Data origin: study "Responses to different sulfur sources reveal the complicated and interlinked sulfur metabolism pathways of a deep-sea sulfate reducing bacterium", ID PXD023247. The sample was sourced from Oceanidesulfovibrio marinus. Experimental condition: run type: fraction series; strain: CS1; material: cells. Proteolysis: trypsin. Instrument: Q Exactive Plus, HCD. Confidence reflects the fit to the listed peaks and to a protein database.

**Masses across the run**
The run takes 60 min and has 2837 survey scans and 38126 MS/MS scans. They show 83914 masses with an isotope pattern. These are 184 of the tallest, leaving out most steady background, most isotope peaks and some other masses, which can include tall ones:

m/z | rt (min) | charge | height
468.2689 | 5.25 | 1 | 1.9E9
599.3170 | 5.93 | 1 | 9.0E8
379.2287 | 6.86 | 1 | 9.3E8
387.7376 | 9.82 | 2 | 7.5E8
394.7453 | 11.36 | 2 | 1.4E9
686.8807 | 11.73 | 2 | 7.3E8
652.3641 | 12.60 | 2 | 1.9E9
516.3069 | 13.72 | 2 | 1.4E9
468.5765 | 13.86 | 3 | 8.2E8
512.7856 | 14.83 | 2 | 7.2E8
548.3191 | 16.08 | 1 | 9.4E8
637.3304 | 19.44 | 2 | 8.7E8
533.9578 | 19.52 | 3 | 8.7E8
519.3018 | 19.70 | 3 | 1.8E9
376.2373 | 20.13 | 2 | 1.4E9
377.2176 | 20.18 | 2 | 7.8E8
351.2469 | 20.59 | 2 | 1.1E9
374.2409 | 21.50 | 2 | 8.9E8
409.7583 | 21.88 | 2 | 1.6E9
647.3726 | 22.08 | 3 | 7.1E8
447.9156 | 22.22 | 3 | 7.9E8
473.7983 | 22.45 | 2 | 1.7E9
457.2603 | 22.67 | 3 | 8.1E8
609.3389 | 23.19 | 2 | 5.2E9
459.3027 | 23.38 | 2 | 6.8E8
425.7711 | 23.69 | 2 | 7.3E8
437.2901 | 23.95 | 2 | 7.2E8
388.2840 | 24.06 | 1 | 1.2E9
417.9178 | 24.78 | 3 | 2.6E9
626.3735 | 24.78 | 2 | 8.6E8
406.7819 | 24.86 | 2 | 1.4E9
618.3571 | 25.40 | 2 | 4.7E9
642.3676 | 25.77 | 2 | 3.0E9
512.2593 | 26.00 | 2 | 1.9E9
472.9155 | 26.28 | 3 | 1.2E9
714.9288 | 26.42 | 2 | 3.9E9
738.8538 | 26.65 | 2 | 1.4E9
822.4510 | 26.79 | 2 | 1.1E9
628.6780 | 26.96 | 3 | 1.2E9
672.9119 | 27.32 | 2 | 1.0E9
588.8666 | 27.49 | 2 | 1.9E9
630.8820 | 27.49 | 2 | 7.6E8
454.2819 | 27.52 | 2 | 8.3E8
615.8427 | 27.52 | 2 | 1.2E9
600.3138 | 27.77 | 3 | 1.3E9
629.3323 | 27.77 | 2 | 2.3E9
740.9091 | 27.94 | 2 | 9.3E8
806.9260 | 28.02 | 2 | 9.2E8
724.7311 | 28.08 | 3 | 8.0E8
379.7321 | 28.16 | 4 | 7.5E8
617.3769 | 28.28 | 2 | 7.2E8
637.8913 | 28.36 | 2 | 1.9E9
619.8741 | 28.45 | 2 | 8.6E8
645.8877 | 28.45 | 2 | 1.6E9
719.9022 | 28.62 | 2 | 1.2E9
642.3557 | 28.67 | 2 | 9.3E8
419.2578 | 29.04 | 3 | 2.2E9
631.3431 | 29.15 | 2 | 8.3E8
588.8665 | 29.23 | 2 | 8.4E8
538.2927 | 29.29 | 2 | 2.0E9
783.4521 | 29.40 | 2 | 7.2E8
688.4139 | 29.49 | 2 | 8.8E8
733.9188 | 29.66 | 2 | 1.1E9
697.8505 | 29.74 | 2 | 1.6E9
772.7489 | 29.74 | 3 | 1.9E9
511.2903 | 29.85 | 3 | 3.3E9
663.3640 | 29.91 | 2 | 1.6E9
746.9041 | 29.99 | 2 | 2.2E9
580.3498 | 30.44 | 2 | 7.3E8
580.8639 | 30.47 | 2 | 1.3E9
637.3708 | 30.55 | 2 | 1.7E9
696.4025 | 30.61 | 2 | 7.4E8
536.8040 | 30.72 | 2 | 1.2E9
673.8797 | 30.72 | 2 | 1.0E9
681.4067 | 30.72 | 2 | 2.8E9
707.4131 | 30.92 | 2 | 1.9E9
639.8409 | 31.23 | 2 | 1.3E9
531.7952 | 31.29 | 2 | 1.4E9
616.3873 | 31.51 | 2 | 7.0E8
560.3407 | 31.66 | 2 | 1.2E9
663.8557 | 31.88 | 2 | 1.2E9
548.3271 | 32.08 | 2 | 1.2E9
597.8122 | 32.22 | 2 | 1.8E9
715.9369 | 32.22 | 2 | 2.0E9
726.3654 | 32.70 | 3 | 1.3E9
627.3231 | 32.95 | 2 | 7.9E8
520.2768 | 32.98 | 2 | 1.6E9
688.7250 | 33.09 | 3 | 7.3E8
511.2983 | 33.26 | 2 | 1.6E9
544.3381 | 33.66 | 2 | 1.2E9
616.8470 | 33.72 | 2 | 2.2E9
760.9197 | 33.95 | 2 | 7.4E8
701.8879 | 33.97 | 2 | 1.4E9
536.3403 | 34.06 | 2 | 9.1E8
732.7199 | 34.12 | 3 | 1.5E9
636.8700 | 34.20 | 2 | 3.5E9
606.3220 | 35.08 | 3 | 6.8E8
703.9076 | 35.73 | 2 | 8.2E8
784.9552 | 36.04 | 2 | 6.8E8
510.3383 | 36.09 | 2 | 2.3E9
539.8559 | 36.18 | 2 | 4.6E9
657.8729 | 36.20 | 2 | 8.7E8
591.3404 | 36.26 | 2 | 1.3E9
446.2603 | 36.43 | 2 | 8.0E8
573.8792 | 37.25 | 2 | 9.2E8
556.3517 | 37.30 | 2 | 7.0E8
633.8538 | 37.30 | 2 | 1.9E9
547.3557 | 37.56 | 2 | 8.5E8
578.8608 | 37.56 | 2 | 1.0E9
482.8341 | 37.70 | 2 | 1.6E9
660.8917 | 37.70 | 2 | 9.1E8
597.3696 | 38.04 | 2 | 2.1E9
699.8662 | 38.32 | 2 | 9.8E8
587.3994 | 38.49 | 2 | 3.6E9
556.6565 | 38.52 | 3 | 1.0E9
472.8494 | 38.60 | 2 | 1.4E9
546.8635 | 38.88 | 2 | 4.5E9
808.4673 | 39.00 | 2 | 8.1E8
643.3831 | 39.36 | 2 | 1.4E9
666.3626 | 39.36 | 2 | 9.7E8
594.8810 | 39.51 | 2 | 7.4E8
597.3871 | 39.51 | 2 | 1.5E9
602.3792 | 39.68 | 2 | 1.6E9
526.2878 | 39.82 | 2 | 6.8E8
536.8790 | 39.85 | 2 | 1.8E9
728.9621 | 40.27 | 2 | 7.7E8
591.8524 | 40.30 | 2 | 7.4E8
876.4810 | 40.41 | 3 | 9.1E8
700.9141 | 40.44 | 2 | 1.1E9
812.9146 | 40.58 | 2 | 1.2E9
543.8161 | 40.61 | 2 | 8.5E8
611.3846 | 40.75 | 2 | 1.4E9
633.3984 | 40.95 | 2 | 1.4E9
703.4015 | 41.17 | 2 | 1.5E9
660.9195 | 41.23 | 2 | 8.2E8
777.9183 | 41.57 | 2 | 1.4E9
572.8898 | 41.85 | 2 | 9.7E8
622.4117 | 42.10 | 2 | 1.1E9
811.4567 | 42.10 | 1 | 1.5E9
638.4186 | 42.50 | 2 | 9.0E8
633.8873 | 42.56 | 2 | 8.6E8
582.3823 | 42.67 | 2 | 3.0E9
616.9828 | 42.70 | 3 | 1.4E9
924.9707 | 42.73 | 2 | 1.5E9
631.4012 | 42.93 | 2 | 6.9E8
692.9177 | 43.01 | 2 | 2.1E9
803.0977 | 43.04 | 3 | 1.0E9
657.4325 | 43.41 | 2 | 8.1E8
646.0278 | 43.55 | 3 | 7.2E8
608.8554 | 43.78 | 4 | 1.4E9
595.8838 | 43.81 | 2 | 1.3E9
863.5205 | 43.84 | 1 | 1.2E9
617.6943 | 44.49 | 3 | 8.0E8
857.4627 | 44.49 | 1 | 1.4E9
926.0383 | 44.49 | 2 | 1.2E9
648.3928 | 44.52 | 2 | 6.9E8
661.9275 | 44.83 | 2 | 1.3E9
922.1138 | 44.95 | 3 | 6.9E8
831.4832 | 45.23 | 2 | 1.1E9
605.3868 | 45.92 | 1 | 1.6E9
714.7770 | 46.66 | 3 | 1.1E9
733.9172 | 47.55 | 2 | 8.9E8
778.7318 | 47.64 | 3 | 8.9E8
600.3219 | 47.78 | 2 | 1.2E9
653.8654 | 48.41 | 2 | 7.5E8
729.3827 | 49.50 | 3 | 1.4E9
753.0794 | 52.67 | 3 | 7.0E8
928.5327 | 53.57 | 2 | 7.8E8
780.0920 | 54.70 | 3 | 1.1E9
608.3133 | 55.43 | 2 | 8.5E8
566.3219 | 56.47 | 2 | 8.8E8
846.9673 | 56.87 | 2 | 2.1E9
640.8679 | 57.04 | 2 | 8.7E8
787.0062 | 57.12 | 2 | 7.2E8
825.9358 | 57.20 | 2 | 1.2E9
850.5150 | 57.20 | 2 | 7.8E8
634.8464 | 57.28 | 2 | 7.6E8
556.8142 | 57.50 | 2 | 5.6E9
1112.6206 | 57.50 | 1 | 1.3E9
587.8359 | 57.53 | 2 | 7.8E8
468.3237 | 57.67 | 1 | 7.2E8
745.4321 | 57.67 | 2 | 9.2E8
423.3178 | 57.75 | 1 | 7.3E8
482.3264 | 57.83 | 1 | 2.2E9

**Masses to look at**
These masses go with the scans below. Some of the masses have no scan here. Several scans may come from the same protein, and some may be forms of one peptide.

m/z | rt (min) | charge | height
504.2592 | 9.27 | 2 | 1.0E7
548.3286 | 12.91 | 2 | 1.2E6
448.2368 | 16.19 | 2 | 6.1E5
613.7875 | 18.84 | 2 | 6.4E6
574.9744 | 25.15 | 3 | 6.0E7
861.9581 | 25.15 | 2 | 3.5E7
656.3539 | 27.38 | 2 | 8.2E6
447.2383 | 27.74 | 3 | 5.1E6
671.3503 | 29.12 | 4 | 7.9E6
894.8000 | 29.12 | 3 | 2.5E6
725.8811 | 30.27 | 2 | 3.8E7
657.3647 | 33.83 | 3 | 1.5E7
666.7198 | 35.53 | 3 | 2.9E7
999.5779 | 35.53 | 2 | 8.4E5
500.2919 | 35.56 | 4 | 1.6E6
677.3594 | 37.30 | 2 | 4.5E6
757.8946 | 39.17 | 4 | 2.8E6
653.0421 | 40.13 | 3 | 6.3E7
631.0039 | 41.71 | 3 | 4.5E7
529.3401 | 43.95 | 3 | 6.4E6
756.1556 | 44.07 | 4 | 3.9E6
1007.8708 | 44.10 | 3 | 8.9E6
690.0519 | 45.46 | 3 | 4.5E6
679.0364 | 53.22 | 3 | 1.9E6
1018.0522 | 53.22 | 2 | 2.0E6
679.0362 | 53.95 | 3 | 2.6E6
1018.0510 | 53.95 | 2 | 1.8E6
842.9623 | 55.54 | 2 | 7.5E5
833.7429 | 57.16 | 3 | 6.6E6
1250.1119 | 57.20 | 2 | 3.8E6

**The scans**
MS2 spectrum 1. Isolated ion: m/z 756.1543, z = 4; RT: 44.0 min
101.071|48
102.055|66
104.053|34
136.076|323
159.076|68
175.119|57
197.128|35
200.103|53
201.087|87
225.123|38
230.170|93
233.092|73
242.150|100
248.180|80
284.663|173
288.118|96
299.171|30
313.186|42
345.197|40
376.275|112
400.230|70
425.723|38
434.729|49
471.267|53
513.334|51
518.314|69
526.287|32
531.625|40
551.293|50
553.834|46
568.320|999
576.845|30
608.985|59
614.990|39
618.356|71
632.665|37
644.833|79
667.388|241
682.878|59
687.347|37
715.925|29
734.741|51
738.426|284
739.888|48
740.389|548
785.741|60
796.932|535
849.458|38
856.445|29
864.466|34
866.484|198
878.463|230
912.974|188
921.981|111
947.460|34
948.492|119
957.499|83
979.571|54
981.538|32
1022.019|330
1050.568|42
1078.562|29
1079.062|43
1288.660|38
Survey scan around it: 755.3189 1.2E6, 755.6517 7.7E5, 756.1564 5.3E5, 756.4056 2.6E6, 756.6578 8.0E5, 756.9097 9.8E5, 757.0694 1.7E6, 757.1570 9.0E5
Peak annotations: {"imm Q": 101.071, "imm E": 102.055, "imm Y": 136.076, "internal SA": 159.076, "y1": 175.119, "internal VP": 197.128, "internal QA": 200.103, "internal AE": 201.087, "cleaved tag": 230.170, "internal LQ": 242.150, "y6++": 284.663, "internal SAE": 288.118, "internal QAV": 299.171, "internal LQA": 313.186, "b1": 345.197, "y4": 400.230, "y5": 471.267, "b5++": 518.314, "y6-NH3": 551.293, "b6++": 553.834, "y6": 568.320, "b7++": 618.356, "y7": 667.388, "b8++": 682.878, "y8": 738.426, "b9++": 740.389, "b10++": 796.932, "y9-NH3": 849.458, "y9": 866.484, "b11++": 878.463, "b12-H2O++": 912.974, "b12++": 921.981, "b13-H2O++": 948.492, "b13++": 957.499, "y10": 979.571, "b14++": 1022.019, "b15++": 1078.562, "b15++ 13C": 1079.062}
Interpretation: [+229.1629]-DK[+229.1629]YGIAEEDLYSAELQAVPAGPAR
Match probability: 0.99

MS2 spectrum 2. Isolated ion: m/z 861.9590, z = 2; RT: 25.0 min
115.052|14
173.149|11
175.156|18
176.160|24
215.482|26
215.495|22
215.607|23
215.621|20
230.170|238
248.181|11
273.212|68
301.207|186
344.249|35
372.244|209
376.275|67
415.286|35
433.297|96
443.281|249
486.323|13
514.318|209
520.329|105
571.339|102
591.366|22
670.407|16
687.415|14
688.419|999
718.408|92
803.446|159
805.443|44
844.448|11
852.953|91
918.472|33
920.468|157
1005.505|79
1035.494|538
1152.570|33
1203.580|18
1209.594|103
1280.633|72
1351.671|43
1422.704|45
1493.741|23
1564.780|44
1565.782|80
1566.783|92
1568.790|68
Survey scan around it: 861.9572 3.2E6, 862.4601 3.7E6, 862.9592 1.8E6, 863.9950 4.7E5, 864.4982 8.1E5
Peak annotations: {"cleaved tag": 230.170, "a1": 273.212, "b1": 301.207, "a2": 344.249, "b2": 372.244, "y1": 376.275, "a3": 415.286, "y2": 433.297, "b3": 443.281, "a4": 486.323, "b4": 514.318, "y3": 520.329, "b5": 571.339, "y4": 591.366, "y5-H2O": 670.407, "y5": 688.419, "b6": 718.408, "y6": 803.446, "b7": 805.443, "precursor-H2O++": 852.953, "y7": 918.472, "b8": 920.468, "y8": 1005.505, "b9": 1035.494, "y9": 1152.570, "b11": 1203.580, "y10": 1209.594, "y11": 1280.633, "y12": 1351.671, "y13": 1422.704}
Interpretation: [+229.1629]-AAAAGFSDDPASGK[+229.1629]
Match probability: 0.99

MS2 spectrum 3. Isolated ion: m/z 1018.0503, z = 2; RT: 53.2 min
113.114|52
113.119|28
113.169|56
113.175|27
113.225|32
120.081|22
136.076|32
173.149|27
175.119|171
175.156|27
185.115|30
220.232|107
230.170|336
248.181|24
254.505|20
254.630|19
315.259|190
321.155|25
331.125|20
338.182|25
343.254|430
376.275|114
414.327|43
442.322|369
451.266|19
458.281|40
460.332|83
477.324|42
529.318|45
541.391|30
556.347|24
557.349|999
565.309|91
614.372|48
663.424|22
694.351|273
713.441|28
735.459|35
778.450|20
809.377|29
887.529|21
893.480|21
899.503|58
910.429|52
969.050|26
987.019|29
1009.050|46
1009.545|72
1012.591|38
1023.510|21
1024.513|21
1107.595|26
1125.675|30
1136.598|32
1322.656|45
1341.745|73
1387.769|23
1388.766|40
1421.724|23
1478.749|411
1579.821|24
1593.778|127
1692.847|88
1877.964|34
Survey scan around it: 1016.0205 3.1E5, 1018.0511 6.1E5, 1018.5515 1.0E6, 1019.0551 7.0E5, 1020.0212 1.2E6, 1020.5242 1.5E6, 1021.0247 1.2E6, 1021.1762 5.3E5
Peak annotations: {"imm Y": 136.076, "y1": 175.119, "cleaved tag": 230.170, "a1": 315.259, "y2-NH3": 321.155, "y2": 338.182, "b1": 343.254, "a2": 414.327, "b2": 442.322, "y3": 451.266, "b3": 557.349, "y4": 565.309, "b4": 614.372, "y5": 694.351, "b5": 713.441, "y6": 809.377, "b7": 899.503, "y7": 910.429, "precursor-H2O++": 1009.050, "precursor-NH3++": 1009.545, "b8": 1012.591, "y8": 1023.510, "y8 13C": 1024.513, "b9": 1125.675, "y9": 1136.598, "y11": 1322.656, "b11": 1341.745, "y12": 1421.724, "y13": 1478.749, "y14": 1593.778, "y15": 1692.847}
Interpretation: [+229.1629]-IVN[+0.9840]GVGELLTDENLYR
Match probability: 0.99

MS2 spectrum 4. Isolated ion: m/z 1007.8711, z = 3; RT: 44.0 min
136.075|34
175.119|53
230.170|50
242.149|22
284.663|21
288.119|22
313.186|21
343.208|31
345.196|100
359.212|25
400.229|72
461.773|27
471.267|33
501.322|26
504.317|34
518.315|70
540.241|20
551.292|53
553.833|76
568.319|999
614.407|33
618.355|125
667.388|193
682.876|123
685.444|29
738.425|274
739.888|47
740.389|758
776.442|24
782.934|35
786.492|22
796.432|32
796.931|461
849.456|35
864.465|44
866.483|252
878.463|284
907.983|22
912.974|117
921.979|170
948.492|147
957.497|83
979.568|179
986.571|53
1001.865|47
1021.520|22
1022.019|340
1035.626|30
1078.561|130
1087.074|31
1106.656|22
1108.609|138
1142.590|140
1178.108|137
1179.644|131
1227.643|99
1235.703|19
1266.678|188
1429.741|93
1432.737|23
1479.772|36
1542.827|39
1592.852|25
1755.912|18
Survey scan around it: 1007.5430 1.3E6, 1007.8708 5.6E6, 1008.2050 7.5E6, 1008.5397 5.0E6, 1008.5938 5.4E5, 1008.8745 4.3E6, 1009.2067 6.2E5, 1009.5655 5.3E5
Same neutral mass as scan 1, at another charge and at about the same time. Recurring here: scan 1's y4, y5, y6, y6++, y7, y8, y9 and y10.
Peak annotations: {"imm Y": 136.075, "y1": 175.119, "cleaved tag": 230.170, "internal LQ": 242.149, "y6++": 284.663, "internal SAE": 288.119, "internal LQA": 313.186, "y3": 343.208, "b1": 345.196, "y4": 400.229, "b4++": 461.773, "y5": 471.267, "b5++": 518.315, "y6-NH3": 551.292, "b6++": 553.833, "y6": 568.319, "b7++": 618.355, "y7": 667.388, "b8++": 682.876, "y8": 738.425, "b9++": 740.389, "b10++": 796.931, "y9-NH3": 849.456, "y9": 866.483, "b11++": 878.463, "b12-H2O++": 912.974, "b12++": 921.979, "b13-H2O++": 948.492, "b13++": 957.497, "y10": 979.568, "precursor-H2O+++": 1001.865, "b14++": 1022.019, "b5": 1035.626, "b15++": 1078.561, "b6": 1106.656, "y11": 1108.609, "b16++": 1142.590, "b17++": 1178.108, "y12": 1179.644, "b18++": 1227.643, "b7": 1235.703, "y13": 1266.678, "y14": 1429.741, "b9": 1479.772, "y15": 1542.827, "b10": 1592.852, "b11": 1755.912}
Interpretation: [+229.1629]-DK[+229.1629]YGIAEEDLYSAELQAVPAGPAR
Match probability: 0.99

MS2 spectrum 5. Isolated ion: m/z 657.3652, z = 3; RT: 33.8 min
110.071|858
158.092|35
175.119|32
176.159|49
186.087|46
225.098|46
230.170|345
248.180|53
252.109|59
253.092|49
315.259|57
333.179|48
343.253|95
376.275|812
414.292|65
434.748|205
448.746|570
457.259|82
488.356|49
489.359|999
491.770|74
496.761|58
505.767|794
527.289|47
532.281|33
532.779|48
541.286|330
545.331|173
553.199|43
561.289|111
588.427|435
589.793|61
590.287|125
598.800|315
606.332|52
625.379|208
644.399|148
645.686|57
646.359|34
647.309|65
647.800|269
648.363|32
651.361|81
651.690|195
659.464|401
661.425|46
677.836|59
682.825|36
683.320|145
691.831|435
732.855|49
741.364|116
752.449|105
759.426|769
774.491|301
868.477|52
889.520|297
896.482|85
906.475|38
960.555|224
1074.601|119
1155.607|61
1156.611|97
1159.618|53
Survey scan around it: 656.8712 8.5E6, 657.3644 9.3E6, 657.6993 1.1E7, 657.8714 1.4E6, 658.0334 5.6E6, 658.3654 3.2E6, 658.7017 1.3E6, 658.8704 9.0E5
Peak annotations: {"imm H": 110.071, "internal NA-CO": 158.092, "internal NA": 186.087, "internal DH-CO": 225.098, "cleaved tag": 230.170, "internal HN": 252.109, "internal DH": 253.092, "a1": 315.259, "b1": 343.253, "y1": 376.275, "b2": 414.292, "b6++": 448.746, "y2": 489.359, "b7-H2O++": 496.761, "b7++": 505.767, "b8-H2O++": 532.281, "b8++": 541.286, "b3": 545.331, "y3": 588.427, "b9-H2O++": 589.793, "b9-NH3++": 590.287, "b9++": 598.800, "y9++": 606.332, "b4": 644.399, "b10-H2O++": 647.309, "b10-NH3++": 647.800, "precursor-H2O+++": 651.361, "precursor-NH3+++": 651.690, "y4": 659.464, "b11-H2O++": 682.825, "b11-NH3++": 683.320, "b11++": 691.831, "b12-NH3++": 732.855, "b12++": 741.364, "b5": 759.426, "y5": 774.491, "y6": 889.520, "b6": 896.482, "y7": 960.555, "y8": 1074.601}
Interpretation: [+229.1629]-IAMVDHNADDAVIK[+229.1629]
Match probability: 0.99

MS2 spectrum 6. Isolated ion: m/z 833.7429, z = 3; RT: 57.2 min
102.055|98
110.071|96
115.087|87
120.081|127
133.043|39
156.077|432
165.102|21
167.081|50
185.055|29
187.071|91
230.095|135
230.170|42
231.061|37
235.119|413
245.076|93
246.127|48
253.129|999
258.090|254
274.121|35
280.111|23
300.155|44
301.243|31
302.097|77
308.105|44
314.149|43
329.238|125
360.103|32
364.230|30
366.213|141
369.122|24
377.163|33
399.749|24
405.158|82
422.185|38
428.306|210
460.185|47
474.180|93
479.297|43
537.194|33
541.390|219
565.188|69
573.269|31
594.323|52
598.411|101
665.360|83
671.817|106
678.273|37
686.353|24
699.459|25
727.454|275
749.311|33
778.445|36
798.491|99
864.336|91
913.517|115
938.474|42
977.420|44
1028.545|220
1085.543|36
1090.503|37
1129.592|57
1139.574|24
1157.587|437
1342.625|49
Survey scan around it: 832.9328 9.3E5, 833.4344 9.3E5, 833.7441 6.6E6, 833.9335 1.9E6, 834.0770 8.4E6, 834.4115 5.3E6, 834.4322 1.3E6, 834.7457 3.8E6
Peak annotations: {"imm E": 102.055, "imm H": 110.071, "imm F": 120.081, "imm C(cam)": 133.043, "y1": 156.077, "internal GE": 187.071, "internal PC[+57.0215]-CO": 230.095, "cleaved tag": 230.170, "internal DD": 231.061, "y2-H2O": 235.119, "internal DE": 245.076, "internal C[+57.0215]I-CO": 246.127, "y2": 253.129, "internal PC[+57.0215]": 258.090, "internal C[+57.0215]I": 274.121, "internal C[+57.0215]F-CO": 280.111, "internal LGE": 300.155, "a1": 301.243, "internal ADD": 302.097, "internal C[+57.0215]F": 308.105, "b1": 329.238, "internal DDE": 360.103, "y3": 366.213, "internal PC[+57.0215]F": 405.158, "b2": 428.306, "internal C[+57.0215]IAD": 460.185, "y4": 479.297, "b3": 541.390, "internal PC[+57.0215]FC[+57.0215]": 565.188, "y5": 594.323, "b4": 598.411, "y6": 665.360, "y11++": 671.817, "internal PC[+57.0215]FC[+57.0215]I": 678.273, "a5": 699.459, "b5": 727.454, "internal PC[+57.0215]FC[+57.0215]IA": 749.311, "y7": 778.445, "b6": 798.491, "b7": 913.517, "y8": 938.474, "b8": 1028.545, "y9": 1085.543, "a9": 1129.592, "b9-H2O": 1139.574, "b9": 1157.587, "y11": 1342.625}
Interpretation: [+229.1629]-VVLGEADDEPC[+57.0215]FC[+57.0215]IADLLPH
Match probability: 0.99

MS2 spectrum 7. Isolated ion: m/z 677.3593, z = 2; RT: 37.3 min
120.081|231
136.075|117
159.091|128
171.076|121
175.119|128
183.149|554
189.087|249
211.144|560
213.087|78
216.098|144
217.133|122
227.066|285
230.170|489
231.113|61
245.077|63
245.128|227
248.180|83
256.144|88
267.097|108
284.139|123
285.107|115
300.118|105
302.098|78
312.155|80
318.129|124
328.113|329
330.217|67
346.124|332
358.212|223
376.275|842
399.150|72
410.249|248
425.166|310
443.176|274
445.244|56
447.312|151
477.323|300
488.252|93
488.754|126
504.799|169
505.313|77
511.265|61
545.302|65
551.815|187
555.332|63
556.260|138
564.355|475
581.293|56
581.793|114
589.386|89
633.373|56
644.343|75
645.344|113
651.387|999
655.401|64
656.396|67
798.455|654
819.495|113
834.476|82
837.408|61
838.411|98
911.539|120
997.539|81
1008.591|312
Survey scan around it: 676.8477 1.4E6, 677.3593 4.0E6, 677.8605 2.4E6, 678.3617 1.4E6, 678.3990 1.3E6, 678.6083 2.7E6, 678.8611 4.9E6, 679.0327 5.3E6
Peak annotations: {"imm F": 120.081, "internal ST-H2O": 171.076, "internal PL-CO": 183.149, "internal ST": 189.087, "internal PL": 211.144, "b2-H2O": 227.066, "cleaved tag": 230.170, "b2": 245.077, "a3": 318.129, "b3-H2O": 328.113, "b3": 346.124, "internal PLF": 358.212, "y1": 376.275, "b4-H2O": 425.166, "b4": 443.176, "internal PLFS": 445.244, "y2": 477.323, "y7++": 504.799, "b5": 556.260, "y3": 564.355, "y4-H2O": 633.373, "y4": 651.387, "y5": 798.455, "y6": 911.539, "y7": 1008.591}
Interpretation: [+42.0106]-SDTPLFSSTK[+229.1629]
Match probability: 0.99

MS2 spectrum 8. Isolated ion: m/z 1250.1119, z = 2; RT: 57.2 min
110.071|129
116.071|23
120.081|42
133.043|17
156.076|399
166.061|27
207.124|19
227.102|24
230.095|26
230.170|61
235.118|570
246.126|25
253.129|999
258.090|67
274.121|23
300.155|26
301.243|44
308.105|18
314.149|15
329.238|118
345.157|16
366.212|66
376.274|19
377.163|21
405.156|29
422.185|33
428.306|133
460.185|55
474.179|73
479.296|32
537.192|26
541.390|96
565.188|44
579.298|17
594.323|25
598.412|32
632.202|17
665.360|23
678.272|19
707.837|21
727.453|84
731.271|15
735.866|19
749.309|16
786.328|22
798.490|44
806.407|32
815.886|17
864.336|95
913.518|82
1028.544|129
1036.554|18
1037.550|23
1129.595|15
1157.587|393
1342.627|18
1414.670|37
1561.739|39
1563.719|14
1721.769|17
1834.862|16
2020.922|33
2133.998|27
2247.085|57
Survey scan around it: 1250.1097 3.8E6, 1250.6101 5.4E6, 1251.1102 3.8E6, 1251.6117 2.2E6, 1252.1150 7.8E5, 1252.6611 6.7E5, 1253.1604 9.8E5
The same neutral mass as scan 6, at another charge and at about the same time. Shared peaks include that scan's b9, y1, y2, y3, y4, y5, y6 and y11.
Peak annotations: {"imm H": 110.071, "imm F": 120.081, "imm C(cam)": 133.043, "y1": 156.076, "internal EP": 227.102, "internal PC[+57.0215]-CO": 230.095, "cleaved tag": 230.170, "y2-H2O": 235.118, "internal C[+57.0215]I-CO": 246.126, "y2": 253.129, "internal PC[+57.0215]": 258.090, "internal C[+57.0215]I": 274.121, "internal LGE": 300.155, "a1": 301.243, "internal C[+57.0215]F": 308.105, "b1": 329.238, "internal C[+57.0215]IA": 345.157, "y3": 366.212, "internal PC[+57.0215]F": 405.156, "b2": 428.306, "internal C[+57.0215]IAD": 460.185, "y4": 479.296, "b3": 541.390, "internal PC[+57.0215]FC[+57.0215]": 565.188, "y5": 594.323, "b4": 598.412, "y6": 665.360, "internal PC[+57.0215]FC[+57.0215]I": 678.272, "b5": 727.453, "internal PC[+57.0215]FC[+57.0215]IA": 749.309, "b6": 798.490, "b7": 913.518, "b8": 1028.544, "a9": 1129.595, "b9": 1157.587, "y11": 1342.627, "b11": 1414.670, "b12": 1561.739, "b13": 1721.769, "b14": 1834.862, "b16": 2020.922, "b17": 2133.998, "b18": 2247.085}
Interpretation: [+229.1629]-VVLGEADDEPC[+57.0215]FC[+57.0215]IADLLPH
Match probability: 0.99

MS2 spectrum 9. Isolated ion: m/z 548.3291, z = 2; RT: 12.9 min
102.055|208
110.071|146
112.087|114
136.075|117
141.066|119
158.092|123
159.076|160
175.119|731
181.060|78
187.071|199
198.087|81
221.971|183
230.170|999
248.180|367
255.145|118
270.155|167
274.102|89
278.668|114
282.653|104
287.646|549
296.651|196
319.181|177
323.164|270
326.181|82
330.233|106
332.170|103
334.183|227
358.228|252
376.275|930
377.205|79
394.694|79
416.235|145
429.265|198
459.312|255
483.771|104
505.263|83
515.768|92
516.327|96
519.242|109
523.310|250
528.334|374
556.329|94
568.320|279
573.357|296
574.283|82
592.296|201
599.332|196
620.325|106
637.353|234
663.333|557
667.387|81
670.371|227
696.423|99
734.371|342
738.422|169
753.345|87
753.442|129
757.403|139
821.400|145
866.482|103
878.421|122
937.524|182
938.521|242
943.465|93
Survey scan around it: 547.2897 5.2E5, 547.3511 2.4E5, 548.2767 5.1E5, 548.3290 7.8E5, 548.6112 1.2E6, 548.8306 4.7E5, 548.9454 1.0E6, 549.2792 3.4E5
Relative to scan 1, this peptide measures about 1925.94 Da lighter. The peaks in common include that scan's y1, y6, y7 and y8.
Peak annotations: {"imm R-NH3": 112.087, "y1-NH3": 158.092, "y1": 175.119, "cleaved tag": 230.170, "y3-NH3": 326.181, "a1": 330.233, "b1": 358.228, "b2": 429.265, "b3": 528.334, "y6": 568.320, "y7": 667.387, "b5": 696.423, "y8": 738.422, "b6": 753.442}
Interpretation: [+229.1629]-QAVPAGPAR
Match probability: 0.99

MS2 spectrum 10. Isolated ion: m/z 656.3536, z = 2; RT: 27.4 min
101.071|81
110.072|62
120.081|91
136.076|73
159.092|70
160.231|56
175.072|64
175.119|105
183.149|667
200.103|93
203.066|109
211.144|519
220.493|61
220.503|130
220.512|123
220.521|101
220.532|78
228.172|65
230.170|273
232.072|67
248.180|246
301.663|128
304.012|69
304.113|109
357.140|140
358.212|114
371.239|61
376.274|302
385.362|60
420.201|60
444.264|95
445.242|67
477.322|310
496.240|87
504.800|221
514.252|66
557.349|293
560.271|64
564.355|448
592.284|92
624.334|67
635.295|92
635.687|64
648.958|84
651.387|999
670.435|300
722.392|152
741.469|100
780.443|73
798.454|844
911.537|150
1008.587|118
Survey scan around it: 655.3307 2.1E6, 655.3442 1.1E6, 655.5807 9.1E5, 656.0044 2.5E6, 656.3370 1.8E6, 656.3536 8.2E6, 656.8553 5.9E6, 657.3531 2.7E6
Against scan 7, this peptide measures about 42.01 Da lighter. Shared peaks include scan 7's y1, y2, y3, y4, y5, y6, y7 and y7++. Moved by the same mass: that scan's b2 to 203.066, b3 to 304.113, b5 to 514.252.
Peak annotations: {"imm F": 120.081, "a2": 175.072, "internal PL-CO": 183.149, "b2": 203.066, "internal PL": 211.144, "cleaved tag": 230.170, "b3": 304.113, "internal PLF": 358.212, "y1": 376.274, "internal PLFS": 445.242, "y2": 477.322, "b5-H2O": 496.240, "y7++": 504.800, "b5": 514.252, "y3": 564.355, "y4": 651.387, "y5-H2O": 780.443, "y5": 798.454, "y6": 911.537, "y7": 1008.587}
Interpretation: SDTPLFSSTK[+229.1629]
Match probability: 0.99

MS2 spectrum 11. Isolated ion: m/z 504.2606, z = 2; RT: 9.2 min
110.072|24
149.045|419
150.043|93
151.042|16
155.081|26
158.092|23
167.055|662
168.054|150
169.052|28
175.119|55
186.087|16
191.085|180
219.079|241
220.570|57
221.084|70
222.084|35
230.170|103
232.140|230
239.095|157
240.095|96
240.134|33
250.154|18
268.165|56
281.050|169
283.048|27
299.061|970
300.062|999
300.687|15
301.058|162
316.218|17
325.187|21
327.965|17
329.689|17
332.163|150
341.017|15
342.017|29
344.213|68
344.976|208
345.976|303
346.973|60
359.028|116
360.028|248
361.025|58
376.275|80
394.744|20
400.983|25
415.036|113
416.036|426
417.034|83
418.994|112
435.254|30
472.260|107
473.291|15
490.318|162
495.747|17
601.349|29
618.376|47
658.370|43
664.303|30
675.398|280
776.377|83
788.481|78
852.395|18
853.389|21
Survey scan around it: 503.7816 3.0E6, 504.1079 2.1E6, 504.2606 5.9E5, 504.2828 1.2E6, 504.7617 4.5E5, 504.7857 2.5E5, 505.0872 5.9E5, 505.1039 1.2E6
Peak annotations: {"y1-NH3": 158.092, "y1": 175.119, "cleaved tag": 230.170, "y2": 232.140, "a1": 316.218, "b1": 344.213, "precursor-NH3++": 495.747, "y6": 664.303, "b5": 776.377}
Interpretation: [+229.1629]-NPYGDGR
Match probability: 0.85
Alternatives: another sequence or form [0.15]

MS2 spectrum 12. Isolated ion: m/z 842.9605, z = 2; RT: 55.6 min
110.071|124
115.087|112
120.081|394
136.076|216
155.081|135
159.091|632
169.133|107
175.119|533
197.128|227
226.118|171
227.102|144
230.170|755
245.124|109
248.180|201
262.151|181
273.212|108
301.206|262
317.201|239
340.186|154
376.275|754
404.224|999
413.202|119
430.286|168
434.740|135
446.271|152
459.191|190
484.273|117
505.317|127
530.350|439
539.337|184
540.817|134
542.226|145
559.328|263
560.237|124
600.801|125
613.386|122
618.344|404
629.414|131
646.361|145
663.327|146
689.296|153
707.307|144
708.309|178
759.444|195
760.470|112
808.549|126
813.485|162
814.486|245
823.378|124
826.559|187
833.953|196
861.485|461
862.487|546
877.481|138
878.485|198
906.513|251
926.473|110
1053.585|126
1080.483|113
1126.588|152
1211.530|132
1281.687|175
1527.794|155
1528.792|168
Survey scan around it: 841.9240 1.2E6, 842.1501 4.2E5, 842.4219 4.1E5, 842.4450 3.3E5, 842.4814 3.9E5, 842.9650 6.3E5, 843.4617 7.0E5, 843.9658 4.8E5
Peak annotations: {"imm F": 120.081, "y1": 175.119, "cleaved tag": 230.170, "y2-NH3": 245.124, "y2": 262.151, "b1": 317.201, "y4": 404.224, "b2": 430.286, "b3": 559.328, "b4": 646.361, "b5": 759.444, "precursor-H2O++": 833.953, "b6": 906.513, "y8": 926.473, "b7": 1053.585, "y10": 1126.588, "b9": 1281.687}
Interpretation: [+229.1629]-SLESIFFIDAASR
Match probability: 0.99

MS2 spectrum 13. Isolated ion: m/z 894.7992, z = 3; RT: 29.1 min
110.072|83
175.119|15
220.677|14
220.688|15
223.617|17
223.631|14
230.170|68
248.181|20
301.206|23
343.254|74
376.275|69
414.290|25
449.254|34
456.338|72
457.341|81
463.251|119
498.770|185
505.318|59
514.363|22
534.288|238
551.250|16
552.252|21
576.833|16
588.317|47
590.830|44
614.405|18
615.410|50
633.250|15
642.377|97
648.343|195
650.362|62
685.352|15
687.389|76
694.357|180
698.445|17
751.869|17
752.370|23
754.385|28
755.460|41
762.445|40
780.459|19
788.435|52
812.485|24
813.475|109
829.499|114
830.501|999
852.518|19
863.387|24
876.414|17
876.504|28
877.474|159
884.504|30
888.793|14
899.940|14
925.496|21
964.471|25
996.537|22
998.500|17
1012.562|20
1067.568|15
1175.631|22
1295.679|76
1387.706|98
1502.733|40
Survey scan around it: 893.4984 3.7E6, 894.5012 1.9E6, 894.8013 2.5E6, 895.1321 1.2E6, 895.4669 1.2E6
Peak annotations: {"imm H": 110.072, "cleaved tag": 230.170, "b1": 301.206, "y1": 376.275, "b2": 414.290, "b7++": 463.251, "b8++": 498.770, "y2": 505.318, "b9++": 534.288, "y7++": 588.317, "b10++": 590.830, "internal PDYQE": 633.250, "y3": 642.377, "b11++": 648.343, "y9-H2O++": 685.352, "b5": 687.389, "y9++": 694.357, "y10++": 751.869, "y10++ 13C": 752.370, "b13++": 754.385, "y4": 755.460, "b6": 788.435, "y5": 884.504, "precursor-H2O+++": 888.793, "b15++": 899.940, "b7": 925.496, "b16++": 964.471, "b8": 996.537, "y15++": 998.500, "y6": 1012.562, "b9": 1067.568, "y7": 1175.631, "b11": 1295.679, "y9": 1387.706, "y10": 1502.733}
Interpretation: [+229.1629]-AISADTHAAIDPDYQELHEK[+229.1629]
Match probability: 0.99

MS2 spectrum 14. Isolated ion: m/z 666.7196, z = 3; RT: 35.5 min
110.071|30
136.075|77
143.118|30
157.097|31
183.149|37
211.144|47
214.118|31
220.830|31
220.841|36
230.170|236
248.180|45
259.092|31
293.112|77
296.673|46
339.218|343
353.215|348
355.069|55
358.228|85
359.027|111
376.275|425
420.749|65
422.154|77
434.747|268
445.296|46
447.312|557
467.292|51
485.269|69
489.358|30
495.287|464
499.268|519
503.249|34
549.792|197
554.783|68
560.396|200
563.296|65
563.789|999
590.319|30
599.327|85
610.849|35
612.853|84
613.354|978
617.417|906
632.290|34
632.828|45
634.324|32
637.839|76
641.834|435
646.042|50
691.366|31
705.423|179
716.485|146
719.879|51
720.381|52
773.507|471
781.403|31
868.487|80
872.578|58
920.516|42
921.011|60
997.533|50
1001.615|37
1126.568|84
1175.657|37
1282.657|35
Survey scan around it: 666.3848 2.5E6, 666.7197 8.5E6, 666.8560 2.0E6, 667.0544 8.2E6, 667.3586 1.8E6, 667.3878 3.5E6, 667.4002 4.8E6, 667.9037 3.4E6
Peak annotations: {"imm H": 110.071, "imm Y": 136.075, "internal VG": 157.097, "internal PL-CO": 183.149, "internal PL": 211.144, "internal GVG": 214.118, "cleaved tag": 230.170, "internal EE": 259.092, "internal YE": 293.112, "b3++": 296.673, "b4++": 353.215, "b1": 358.228, "y1": 376.275, "internal YEE": 422.154, "b5++": 434.747, "y2": 447.312, "a2": 467.292, "b2": 495.287, "b6++": 499.268, "internal PLYE": 503.249, "b7-H2O++": 554.783, "y3": 560.396, "b7++": 563.789, "y4": 617.417, "internal PLYEE": 632.290, "b9-H2O++": 632.828, "b9++": 641.834, "b10++": 691.366, "b4": 705.423, "y5": 716.485, "b11++": 719.879, "b11++ 13C": 720.381, "y6": 773.507, "b5": 868.487, "y7": 872.578, "b6": 997.533, "y8": 1001.615, "b7": 1126.568, "b9": 1282.657}
Interpretation: [+229.1629]-QHPLYEEVGVGLAK[+229.1629]
Match probability: 0.99

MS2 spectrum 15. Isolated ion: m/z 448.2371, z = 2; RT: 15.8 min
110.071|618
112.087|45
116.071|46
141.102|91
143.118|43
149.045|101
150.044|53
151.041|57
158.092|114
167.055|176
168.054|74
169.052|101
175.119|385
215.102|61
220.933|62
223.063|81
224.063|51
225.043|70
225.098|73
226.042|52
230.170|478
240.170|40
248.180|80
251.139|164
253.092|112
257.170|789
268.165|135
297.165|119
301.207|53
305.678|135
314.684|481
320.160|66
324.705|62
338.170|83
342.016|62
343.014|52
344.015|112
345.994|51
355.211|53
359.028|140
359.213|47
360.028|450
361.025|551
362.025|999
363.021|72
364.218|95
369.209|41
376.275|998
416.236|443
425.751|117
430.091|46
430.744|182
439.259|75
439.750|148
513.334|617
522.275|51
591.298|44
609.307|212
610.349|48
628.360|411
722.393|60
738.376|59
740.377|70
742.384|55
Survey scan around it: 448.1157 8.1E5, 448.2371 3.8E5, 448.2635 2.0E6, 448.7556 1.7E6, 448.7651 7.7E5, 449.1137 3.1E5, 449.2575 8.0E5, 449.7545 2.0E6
Peak annotations: no assignments
Interpretation: not identified

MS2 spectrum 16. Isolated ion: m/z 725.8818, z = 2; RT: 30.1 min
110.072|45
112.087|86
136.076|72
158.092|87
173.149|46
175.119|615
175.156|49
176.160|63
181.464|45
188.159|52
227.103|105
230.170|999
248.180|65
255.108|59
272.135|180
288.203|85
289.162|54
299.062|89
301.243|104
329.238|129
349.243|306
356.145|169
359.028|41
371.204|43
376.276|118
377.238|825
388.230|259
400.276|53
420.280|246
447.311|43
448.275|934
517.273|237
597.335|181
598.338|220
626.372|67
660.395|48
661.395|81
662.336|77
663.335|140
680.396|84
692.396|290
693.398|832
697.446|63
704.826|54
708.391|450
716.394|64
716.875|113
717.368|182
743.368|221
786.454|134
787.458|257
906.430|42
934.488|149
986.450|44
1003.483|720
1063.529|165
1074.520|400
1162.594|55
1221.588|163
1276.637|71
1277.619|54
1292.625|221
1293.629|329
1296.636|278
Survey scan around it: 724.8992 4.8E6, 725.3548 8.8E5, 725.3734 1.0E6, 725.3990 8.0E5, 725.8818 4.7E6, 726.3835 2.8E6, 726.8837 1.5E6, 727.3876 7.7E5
Peak annotations: {"imm R-NH3": 112.087, "imm Y": 136.076, "y1-NH3": 158.092, "y1": 175.119, "internal PE": 227.103, "cleaved tag": 230.170, "y2-NH3": 272.135, "y2": 289.162, "a1": 349.243, "internal PEE": 356.145, "y3-NH3": 371.204, "b1": 377.238, "y3": 388.230, "a2": 420.280, "b2": 448.275, "y4": 517.273, "a4": 680.396, "b4": 708.391, "precursor-H2O++": 716.875, "precursor-NH3++": 717.368, "y6": 743.368, "y7": 906.430, "b6": 934.488, "y8-NH3": 986.450, "y8": 1003.483, "b7": 1063.529, "y9": 1074.520, "b8": 1162.594, "b9": 1276.637}
Interpretation: [+229.1629]-FAPYPEEVNR
Match probability: 0.99

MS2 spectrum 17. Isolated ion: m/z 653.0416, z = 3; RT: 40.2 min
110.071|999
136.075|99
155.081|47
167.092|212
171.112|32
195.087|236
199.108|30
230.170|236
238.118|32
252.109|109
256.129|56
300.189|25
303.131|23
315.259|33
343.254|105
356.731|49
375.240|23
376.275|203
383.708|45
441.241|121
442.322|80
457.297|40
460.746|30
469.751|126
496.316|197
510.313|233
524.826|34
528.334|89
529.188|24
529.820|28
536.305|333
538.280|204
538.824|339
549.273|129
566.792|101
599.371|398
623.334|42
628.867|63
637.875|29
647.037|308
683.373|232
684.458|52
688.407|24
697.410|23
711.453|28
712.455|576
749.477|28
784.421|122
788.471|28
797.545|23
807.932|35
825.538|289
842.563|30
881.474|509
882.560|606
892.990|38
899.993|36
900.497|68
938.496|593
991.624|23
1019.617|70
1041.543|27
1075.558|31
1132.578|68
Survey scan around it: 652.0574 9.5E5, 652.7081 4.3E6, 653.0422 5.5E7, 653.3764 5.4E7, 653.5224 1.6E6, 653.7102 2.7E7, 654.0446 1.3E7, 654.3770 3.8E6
Peak annotations: {"imm H": 110.071, "internal GP": 155.081, "internal GH-CO": 167.092, "internal IG": 171.112, "internal GH": 195.087, "internal PT": 199.108, "cleaved tag": 230.170, "internal GPT-H2O": 238.118, "internal GHG": 252.109, "internal GPT": 256.129, "a1": 315.259, "b1": 343.254, "y1": 376.275, "y4-H2O++": 383.708, "y5++": 441.241, "b2": 457.297, "y6-H2O++": 460.746, "y6++": 469.751, "b8++": 510.313, "b3": 528.334, "b9-H2O++": 529.820, "y2": 536.305, "y7++": 538.280, "b9++": 538.824, "y8++": 566.792, "b4": 599.371, "y9++": 623.334, "b11-H2O++": 628.867, "b11++": 637.875, "precursor-H2O+++": 647.037, "y3": 683.373, "a5": 684.458, "b5": 712.455, "y4": 784.421, "a6": 797.545, "y13++": 807.932, "b6": 825.538, "y5": 881.474, "b7": 882.560, "y6": 938.496, "a8": 991.624, "b8": 1019.617, "y7": 1075.558, "y8": 1132.578}
Interpretation: [+229.1629]-LNAALIGHGPTFC[+57.0215]K[+229.1629]
Match probability: 0.99

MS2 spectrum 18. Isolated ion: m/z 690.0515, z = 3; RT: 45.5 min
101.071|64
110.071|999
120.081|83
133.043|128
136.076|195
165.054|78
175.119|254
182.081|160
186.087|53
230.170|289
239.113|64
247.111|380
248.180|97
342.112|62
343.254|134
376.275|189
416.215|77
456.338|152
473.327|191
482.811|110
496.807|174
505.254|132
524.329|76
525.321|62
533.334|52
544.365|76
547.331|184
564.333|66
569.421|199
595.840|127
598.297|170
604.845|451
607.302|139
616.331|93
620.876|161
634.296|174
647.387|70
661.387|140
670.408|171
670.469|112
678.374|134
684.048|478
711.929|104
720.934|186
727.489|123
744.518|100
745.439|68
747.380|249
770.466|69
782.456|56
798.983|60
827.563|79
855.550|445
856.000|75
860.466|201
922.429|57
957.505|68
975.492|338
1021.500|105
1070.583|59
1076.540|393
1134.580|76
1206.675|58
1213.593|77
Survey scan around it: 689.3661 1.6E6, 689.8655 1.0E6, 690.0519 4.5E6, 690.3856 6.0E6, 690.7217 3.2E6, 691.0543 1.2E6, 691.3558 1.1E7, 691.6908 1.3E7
Peak annotations: {"imm Q": 101.071, "imm H": 110.071, "y1": 175.119, "internal GQ": 186.087, "cleaved tag": 230.170, "internal HT": 239.113, "b1": 343.254, "b2": 456.338, "b7++": 496.807, "y4": 505.254, "b8++": 547.331, "b3": 569.421, "b9-H2O++": 595.840, "y10-H2O++": 598.297, "b9++": 604.845, "y10++": 607.302, "y5": 634.296, "b10++": 661.387, "b4": 670.469, "precursor-H2O+++": 684.048, "b5": 727.489, "y6": 747.380, "b12++": 782.456, "b6": 855.550, "y7": 860.466, "y8": 975.492, "y9": 1076.540, "y10": 1213.593}
Interpretation: [+229.1629]-LILTGQHTDILEQAMR
Match probability: 0.99

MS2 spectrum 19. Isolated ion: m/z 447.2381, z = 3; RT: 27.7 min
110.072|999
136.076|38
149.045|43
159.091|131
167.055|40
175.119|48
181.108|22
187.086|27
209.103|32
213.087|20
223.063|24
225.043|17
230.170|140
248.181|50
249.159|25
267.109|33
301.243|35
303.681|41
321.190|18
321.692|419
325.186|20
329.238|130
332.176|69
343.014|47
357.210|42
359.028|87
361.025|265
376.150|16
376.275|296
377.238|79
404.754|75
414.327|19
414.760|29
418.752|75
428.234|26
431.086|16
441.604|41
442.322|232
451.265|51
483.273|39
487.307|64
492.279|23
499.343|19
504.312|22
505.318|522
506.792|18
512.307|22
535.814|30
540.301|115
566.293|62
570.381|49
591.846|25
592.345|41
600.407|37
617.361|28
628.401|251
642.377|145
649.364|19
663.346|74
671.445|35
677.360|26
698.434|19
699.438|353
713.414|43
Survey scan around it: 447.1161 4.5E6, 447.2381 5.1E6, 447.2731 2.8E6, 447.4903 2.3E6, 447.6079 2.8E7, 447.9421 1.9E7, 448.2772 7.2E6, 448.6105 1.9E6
Peak annotations: {"imm H": 110.072, "imm Y": 136.076, "y1": 175.119, "cleaved tag": 230.170, "y5++": 332.176, "internal PDY": 376.150, "b1": 377.238, "y3": 451.265, "a2": 512.307, "b2": 540.301, "y4": 566.293, "a3": 649.364, "y5": 663.346, "b3": 677.360}
Interpretation: [+229.1629]-FYHPDYLR
Match probability: 0.99
Probable second peptide in the scan: [+229.1629]-VIWAHEK[+229.1629], 3+, precursor 447.61. Ions: y1 376.275, b2 442.322, y2 505.318, b3 628.401, y3 642.377, b4 699.438, y4 713.414

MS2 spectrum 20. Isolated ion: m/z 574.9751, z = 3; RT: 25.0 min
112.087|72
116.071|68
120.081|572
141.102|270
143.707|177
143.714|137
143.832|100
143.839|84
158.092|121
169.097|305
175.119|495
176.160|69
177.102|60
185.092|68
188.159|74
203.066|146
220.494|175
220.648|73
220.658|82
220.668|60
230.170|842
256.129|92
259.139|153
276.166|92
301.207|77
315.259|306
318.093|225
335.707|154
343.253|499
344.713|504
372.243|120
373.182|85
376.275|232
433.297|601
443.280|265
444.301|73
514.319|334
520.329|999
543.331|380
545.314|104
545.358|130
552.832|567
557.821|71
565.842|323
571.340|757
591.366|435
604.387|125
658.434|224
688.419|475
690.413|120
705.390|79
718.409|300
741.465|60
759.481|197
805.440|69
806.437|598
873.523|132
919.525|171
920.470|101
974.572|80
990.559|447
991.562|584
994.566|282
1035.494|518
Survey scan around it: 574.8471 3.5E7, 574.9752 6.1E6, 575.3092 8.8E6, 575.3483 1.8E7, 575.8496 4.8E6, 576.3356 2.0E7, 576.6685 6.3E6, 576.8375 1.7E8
The same neutral mass as scan 2, in a different charge state and at about the same time. Recurring here: scan 2's b7, b8, b9, y1, y2, y3, y4 and y5.
Peak annotations: {"imm F": 120.081, "internal PA-CO": 141.102, "internal PA": 169.097, "internal SD": 203.066, "cleaved tag": 230.170, "internal PAS": 256.129, "b1": 301.207, "internal SDD": 318.093, "y5-H2O++": 335.707, "y5++": 344.713, "b2": 372.243, "y1": 376.275, "y2": 433.297, "b3": 443.280, "b4": 514.319, "y3": 520.329, "b5": 571.340, "y4": 591.366, "y5": 688.419, "a6": 690.413, "b6": 718.409, "b7": 805.440, "b8": 920.470, "b9": 1035.494}
Interpretation: [+229.1629]-AAAAGFSDDPASGK[+229.1629]
Match probability: 0.99
Probable second peptide in the scan: [+229.1629]-ITTLTNTR, 2+, precursor 574.85. Ions: y1 175.119, y2 276.166, b2 444.301, b4 658.434, y6 705.390, b5 759.481, y7 806.437, b6 873.523, b7 974.572

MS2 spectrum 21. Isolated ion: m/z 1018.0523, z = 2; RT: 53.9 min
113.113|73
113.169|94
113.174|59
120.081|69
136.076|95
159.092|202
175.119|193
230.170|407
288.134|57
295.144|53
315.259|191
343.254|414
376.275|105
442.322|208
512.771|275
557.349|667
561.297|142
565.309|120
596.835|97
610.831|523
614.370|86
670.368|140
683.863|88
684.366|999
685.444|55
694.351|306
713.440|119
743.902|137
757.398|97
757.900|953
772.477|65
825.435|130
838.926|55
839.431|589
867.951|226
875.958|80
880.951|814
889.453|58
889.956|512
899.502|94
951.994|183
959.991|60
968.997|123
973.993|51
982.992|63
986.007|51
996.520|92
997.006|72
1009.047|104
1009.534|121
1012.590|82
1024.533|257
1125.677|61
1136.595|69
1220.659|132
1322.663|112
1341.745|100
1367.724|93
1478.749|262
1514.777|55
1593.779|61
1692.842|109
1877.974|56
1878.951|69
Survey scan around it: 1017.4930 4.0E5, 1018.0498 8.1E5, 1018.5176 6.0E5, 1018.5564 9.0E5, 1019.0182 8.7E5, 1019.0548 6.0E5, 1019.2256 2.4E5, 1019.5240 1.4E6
Same precursor as scan 3. The peaks in common include scan 3's y1, y4, y5, y9, y11, y13, y14 and y15.
Peak annotations: {"imm Y": 136.076, "y1": 175.119, "cleaved tag": 230.170, "a1": 315.259, "b1": 343.254, "b2": 442.322, "b3": 557.349, "y4": 565.309, "b4": 614.370, "a5": 685.444, "y5": 694.351, "b5": 713.440, "b7": 899.502, "precursor-H2O++": 1009.047, "precursor-NH3++": 1009.534, "b8": 1012.590, "b9": 1125.677, "y9": 1136.595, "y11": 1322.663, "b11": 1341.745, "y13": 1478.749, "y14": 1593.779, "y15": 1692.842}
Interpretation: [+229.1629]-IVN[+0.9840]GVGELLTDENLYR
Match probability: 0.99

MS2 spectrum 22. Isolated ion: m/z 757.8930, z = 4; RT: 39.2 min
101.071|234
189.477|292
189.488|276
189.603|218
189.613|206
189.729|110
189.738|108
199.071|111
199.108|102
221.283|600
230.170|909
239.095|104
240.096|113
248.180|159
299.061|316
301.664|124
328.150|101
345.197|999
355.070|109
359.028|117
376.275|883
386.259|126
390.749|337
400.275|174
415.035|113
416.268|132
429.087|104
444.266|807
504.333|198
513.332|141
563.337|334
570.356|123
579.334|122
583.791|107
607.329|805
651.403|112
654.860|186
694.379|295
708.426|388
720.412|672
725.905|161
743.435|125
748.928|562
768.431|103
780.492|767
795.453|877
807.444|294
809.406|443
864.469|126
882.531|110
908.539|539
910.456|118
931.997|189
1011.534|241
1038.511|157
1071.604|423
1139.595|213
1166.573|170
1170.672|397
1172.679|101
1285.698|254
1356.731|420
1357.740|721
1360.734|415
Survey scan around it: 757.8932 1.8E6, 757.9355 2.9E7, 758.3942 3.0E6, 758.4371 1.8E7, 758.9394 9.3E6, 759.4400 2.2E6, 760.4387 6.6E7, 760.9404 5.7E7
Peak annotations: {"imm Q": 101.071, "cleaved tag": 230.170, "internal PTE": 328.150, "y1": 376.275, "y5++": 390.749, "b2": 400.275, "y2": 513.332, "b3": 563.337, "y3": 570.356, "y10++": 654.860, "b4": 694.379, "y12++": 768.431, "y5": 780.492, "b5": 809.406, "b6": 910.456, "y15++": 931.997, "b7": 1038.511, "b8": 1166.573}
Interpretation: [+229.1629]-GLYMDTQQPTEVQANDDIPLGHK[+229.1629]
Match probability: 0.99
Probable second peptide in the scan: [+229.1629]-DVYLSGFQK[+229.1629], 2+, precursor 757.94. Ions: b2 444.266, y2 504.333, b3 607.329, y3 651.403, y4 708.426, b4 720.412, y5 795.453, b5 807.444, b6 864.469, y6 908.539, b7 1011.534, y7 1071.604, b8 1139.595, y8 1170.672

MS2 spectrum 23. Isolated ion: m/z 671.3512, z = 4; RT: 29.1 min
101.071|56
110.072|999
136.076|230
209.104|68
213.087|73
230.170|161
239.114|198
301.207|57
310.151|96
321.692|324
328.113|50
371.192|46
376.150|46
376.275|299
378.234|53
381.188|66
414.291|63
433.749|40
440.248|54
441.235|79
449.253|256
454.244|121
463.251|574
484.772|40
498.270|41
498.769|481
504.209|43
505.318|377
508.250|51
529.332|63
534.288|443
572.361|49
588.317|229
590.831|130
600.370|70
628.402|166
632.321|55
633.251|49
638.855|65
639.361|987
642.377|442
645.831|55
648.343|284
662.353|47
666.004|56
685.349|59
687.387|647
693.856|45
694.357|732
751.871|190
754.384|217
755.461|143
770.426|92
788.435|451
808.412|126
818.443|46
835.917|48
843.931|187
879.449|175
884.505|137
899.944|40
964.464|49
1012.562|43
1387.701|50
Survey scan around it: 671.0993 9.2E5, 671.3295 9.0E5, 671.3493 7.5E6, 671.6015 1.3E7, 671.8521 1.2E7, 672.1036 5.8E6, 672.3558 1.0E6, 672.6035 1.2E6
The same neutral mass as scan 13, in a different charge state and at about the same time. Recurring here: scan 13's y3, y4, y5, y6, y7++, y9, y9++ and y10++.
Peak annotations: {"imm Q": 101.071, "imm H": 110.072, "imm Y": 136.076, "internal HA": 209.104, "internal DP": 213.087, "cleaved tag": 230.170, "internal TH": 239.114, "b1": 301.207, "internal THA": 310.151, "y3++": 321.692, "internal DPD": 328.113, "internal QEL": 371.192, "internal PDY": 376.150, "y1": 376.275, "y4++": 378.234, "internal THAA": 381.188, "b2": 414.291, "y5-H2O++": 433.749, "b7-H2O++": 454.244, "b7++": 463.251, "y6-NH3++": 498.270, "b8++": 498.769, "internal PDYQ": 504.209, "y2": 505.318, "internal QELH": 508.250, "b9++": 534.288, "b4": 572.361, "y7++": 588.317, "b10++": 590.831, "y14+++": 632.321, "internal PDYQE": 633.251, "y3": 642.377, "y8++": 645.831, "b11++": 648.343, "y15+++": 666.004, "y9-H2O++": 685.349, "b5": 687.387, "y9++": 694.357, "y10++": 751.871, "b13++": 754.384, "y4": 755.461, "b6-H2O": 770.426, "b6": 788.435, "y11++": 808.412, "b14++": 835.917, "y12++": 843.931, "y13++": 879.449, "y5": 884.505, "b15++": 899.944, "b16++": 964.464, "y6": 1012.562, "y9": 1387.701}
Interpretation: [+229.1629]-AISADTHAAIDPDYQELHEK[+229.1629]
Match probability: 0.99

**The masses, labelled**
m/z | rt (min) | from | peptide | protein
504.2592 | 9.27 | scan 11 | [+229.1629]-NPYGDGR | UDP-N-acetylglucosamine 2-epimerase (non-hydrolyzing) (A0A6P1ZKM9)
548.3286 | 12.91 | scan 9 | [+229.1629]-QAVPAGPAR | M18 family aminopeptidase (A0ABX6NFK7)
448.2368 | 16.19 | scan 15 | unknown | -
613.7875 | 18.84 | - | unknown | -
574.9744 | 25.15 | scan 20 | [+229.1629]-AAAAGFSDDPASGK[+229.1629] | M18 family aminopeptidase (A0ABX6NFK7)
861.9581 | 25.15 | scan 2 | [+229.1629]-AAAAGFSDDPASGK[+229.1629] | M18 family aminopeptidase (A0ABX6NFK7)
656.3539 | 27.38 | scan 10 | SDTPLFSSTK[+229.1629] | M18 family aminopeptidase (A0ABX6NFK7)
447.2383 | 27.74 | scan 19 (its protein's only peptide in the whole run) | [+229.1629]-FYHPDYLR | bioA (rests on one peptide)
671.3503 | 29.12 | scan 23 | [+229.1629]-AISADTHAAIDPDYQELHEK[+229.1629] | M18 family aminopeptidase (A0ABX6NFK7)
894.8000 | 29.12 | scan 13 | [+229.1629]-AISADTHAAIDPDYQELHEK[+229.1629] | M18 family aminopeptidase (A0ABX6NFK7)
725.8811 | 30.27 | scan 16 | [+229.1629]-FAPYPEEVNR | UDP-N-acetylglucosamine 2-epimerase (non-hydrolyzing) (A0A6P1ZKM9)
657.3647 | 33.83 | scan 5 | [+229.1629]-IAMVDHNADDAVIK[+229.1629] | SAF domain-containing protein (A0A6P1ZNK7)
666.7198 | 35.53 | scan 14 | [+229.1629]-QHPLYEEVGVGLAK[+229.1629] | M18 family aminopeptidase (A0ABX6NFK7)
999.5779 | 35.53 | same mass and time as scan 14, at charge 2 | [+229.1629]-QHPLYEEVGVGLAK[+229.1629] | M18 family aminopeptidase (A0ABX6NFK7)
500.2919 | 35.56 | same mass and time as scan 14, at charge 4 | [+229.1629]-QHPLYEEVGVGLAK[+229.1629] | M18 family aminopeptidase (A0ABX6NFK7)
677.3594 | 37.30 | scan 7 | [+42.0106]-SDTPLFSSTK[+229.1629] | M18 family aminopeptidase (A0ABX6NFK7)
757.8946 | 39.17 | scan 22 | [+229.1629]-GLYMDTQQPTEVQANDDIPLGHK[+229.1629] | SAF domain-containing protein (A0A6P1ZNK7)
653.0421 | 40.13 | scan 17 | [+229.1629]-LNAALIGHGPTFC[+57.0215]K[+229.1629] | M18 family aminopeptidase (A0ABX6NFK7)
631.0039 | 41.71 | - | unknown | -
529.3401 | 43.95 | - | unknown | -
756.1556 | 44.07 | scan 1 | [+229.1629]-DK[+229.1629]YGIAEEDLYSAELQAVPAGPAR | M18 family aminopeptidase (A0ABX6NFK7)
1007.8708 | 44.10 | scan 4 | [+229.1629]-DK[+229.1629]YGIAEEDLYSAELQAVPAGPAR | M18 family aminopeptidase (A0ABX6NFK7)
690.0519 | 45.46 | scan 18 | [+229.1629]-LILTGQHTDILEQAMR | UDP-N-acetylglucosamine 2-epimerase (non-hydrolyzing) (A0A6P1ZKM9)
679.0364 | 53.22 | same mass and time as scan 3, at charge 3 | [+229.1629]-IVN[+0.9840]GVGELLTDENLYR | UDP-N-acetylglucosamine 2-epimerase (non-hydrolyzing) (A0A6P1ZKM9)
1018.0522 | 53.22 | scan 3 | [+229.1629]-IVN[+0.9840]GVGELLTDENLYR | UDP-N-acetylglucosamine 2-epimerase (non-hydrolyzing) (A0A6P1ZKM9)
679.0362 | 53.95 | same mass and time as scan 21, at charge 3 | [+229.1629]-IVN[+0.9840]GVGELLTDENLYR | UDP-N-acetylglucosamine 2-epimerase (non-hydrolyzing) (A0A6P1ZKM9)
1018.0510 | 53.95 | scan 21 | [+229.1629]-IVN[+0.9840]GVGELLTDENLYR | UDP-N-acetylglucosamine 2-epimerase (non-hydrolyzing) (A0A6P1ZKM9)
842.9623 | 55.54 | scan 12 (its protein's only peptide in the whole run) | [+229.1629]-SLESIFFIDAASR | histidine kinase (A0ABX6NMK0) (rests on one peptide)
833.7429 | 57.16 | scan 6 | [+229.1629]-VVLGEADDEPC[+57.0215]FC[+57.0215]IADLLPH | M18 family aminopeptidase (A0ABX6NFK7)
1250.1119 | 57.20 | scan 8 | [+229.1629]-VVLGEADDEPC[+57.0215]FC[+57.0215]IADLLPH | M18 family aminopeptidase (A0ABX6NFK7)

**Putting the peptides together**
- Scans 1, 2, 4, 6, 7, 8, 9, 10, 13, 14, 17, 20 and 23: 8 peptides of M18 family aminopeptidase (E8L03_10840, A0ABX6NFK7). These scans cover residues 2-11, 54-67, 107-120, 153-172, 237-260 and 347-380 of its 474 residues.
- Scans 3, 11, 16, 18 and 21: 4 peptides of UDP-N-acetylglucosamine 2-epimerase (non-hydrolyzing) (DQK91_05400, A0A6P1ZKM9). These scans cover residues 34-49, 127-136, 331-346 and 353-359 of its 373 residues.
- Scans 5 and 22: 2 peptides of SAF domain-containing protein (DQK91_02520, A0A6P1ZNK7). These scans cover residues 28-64 of its 92 residues.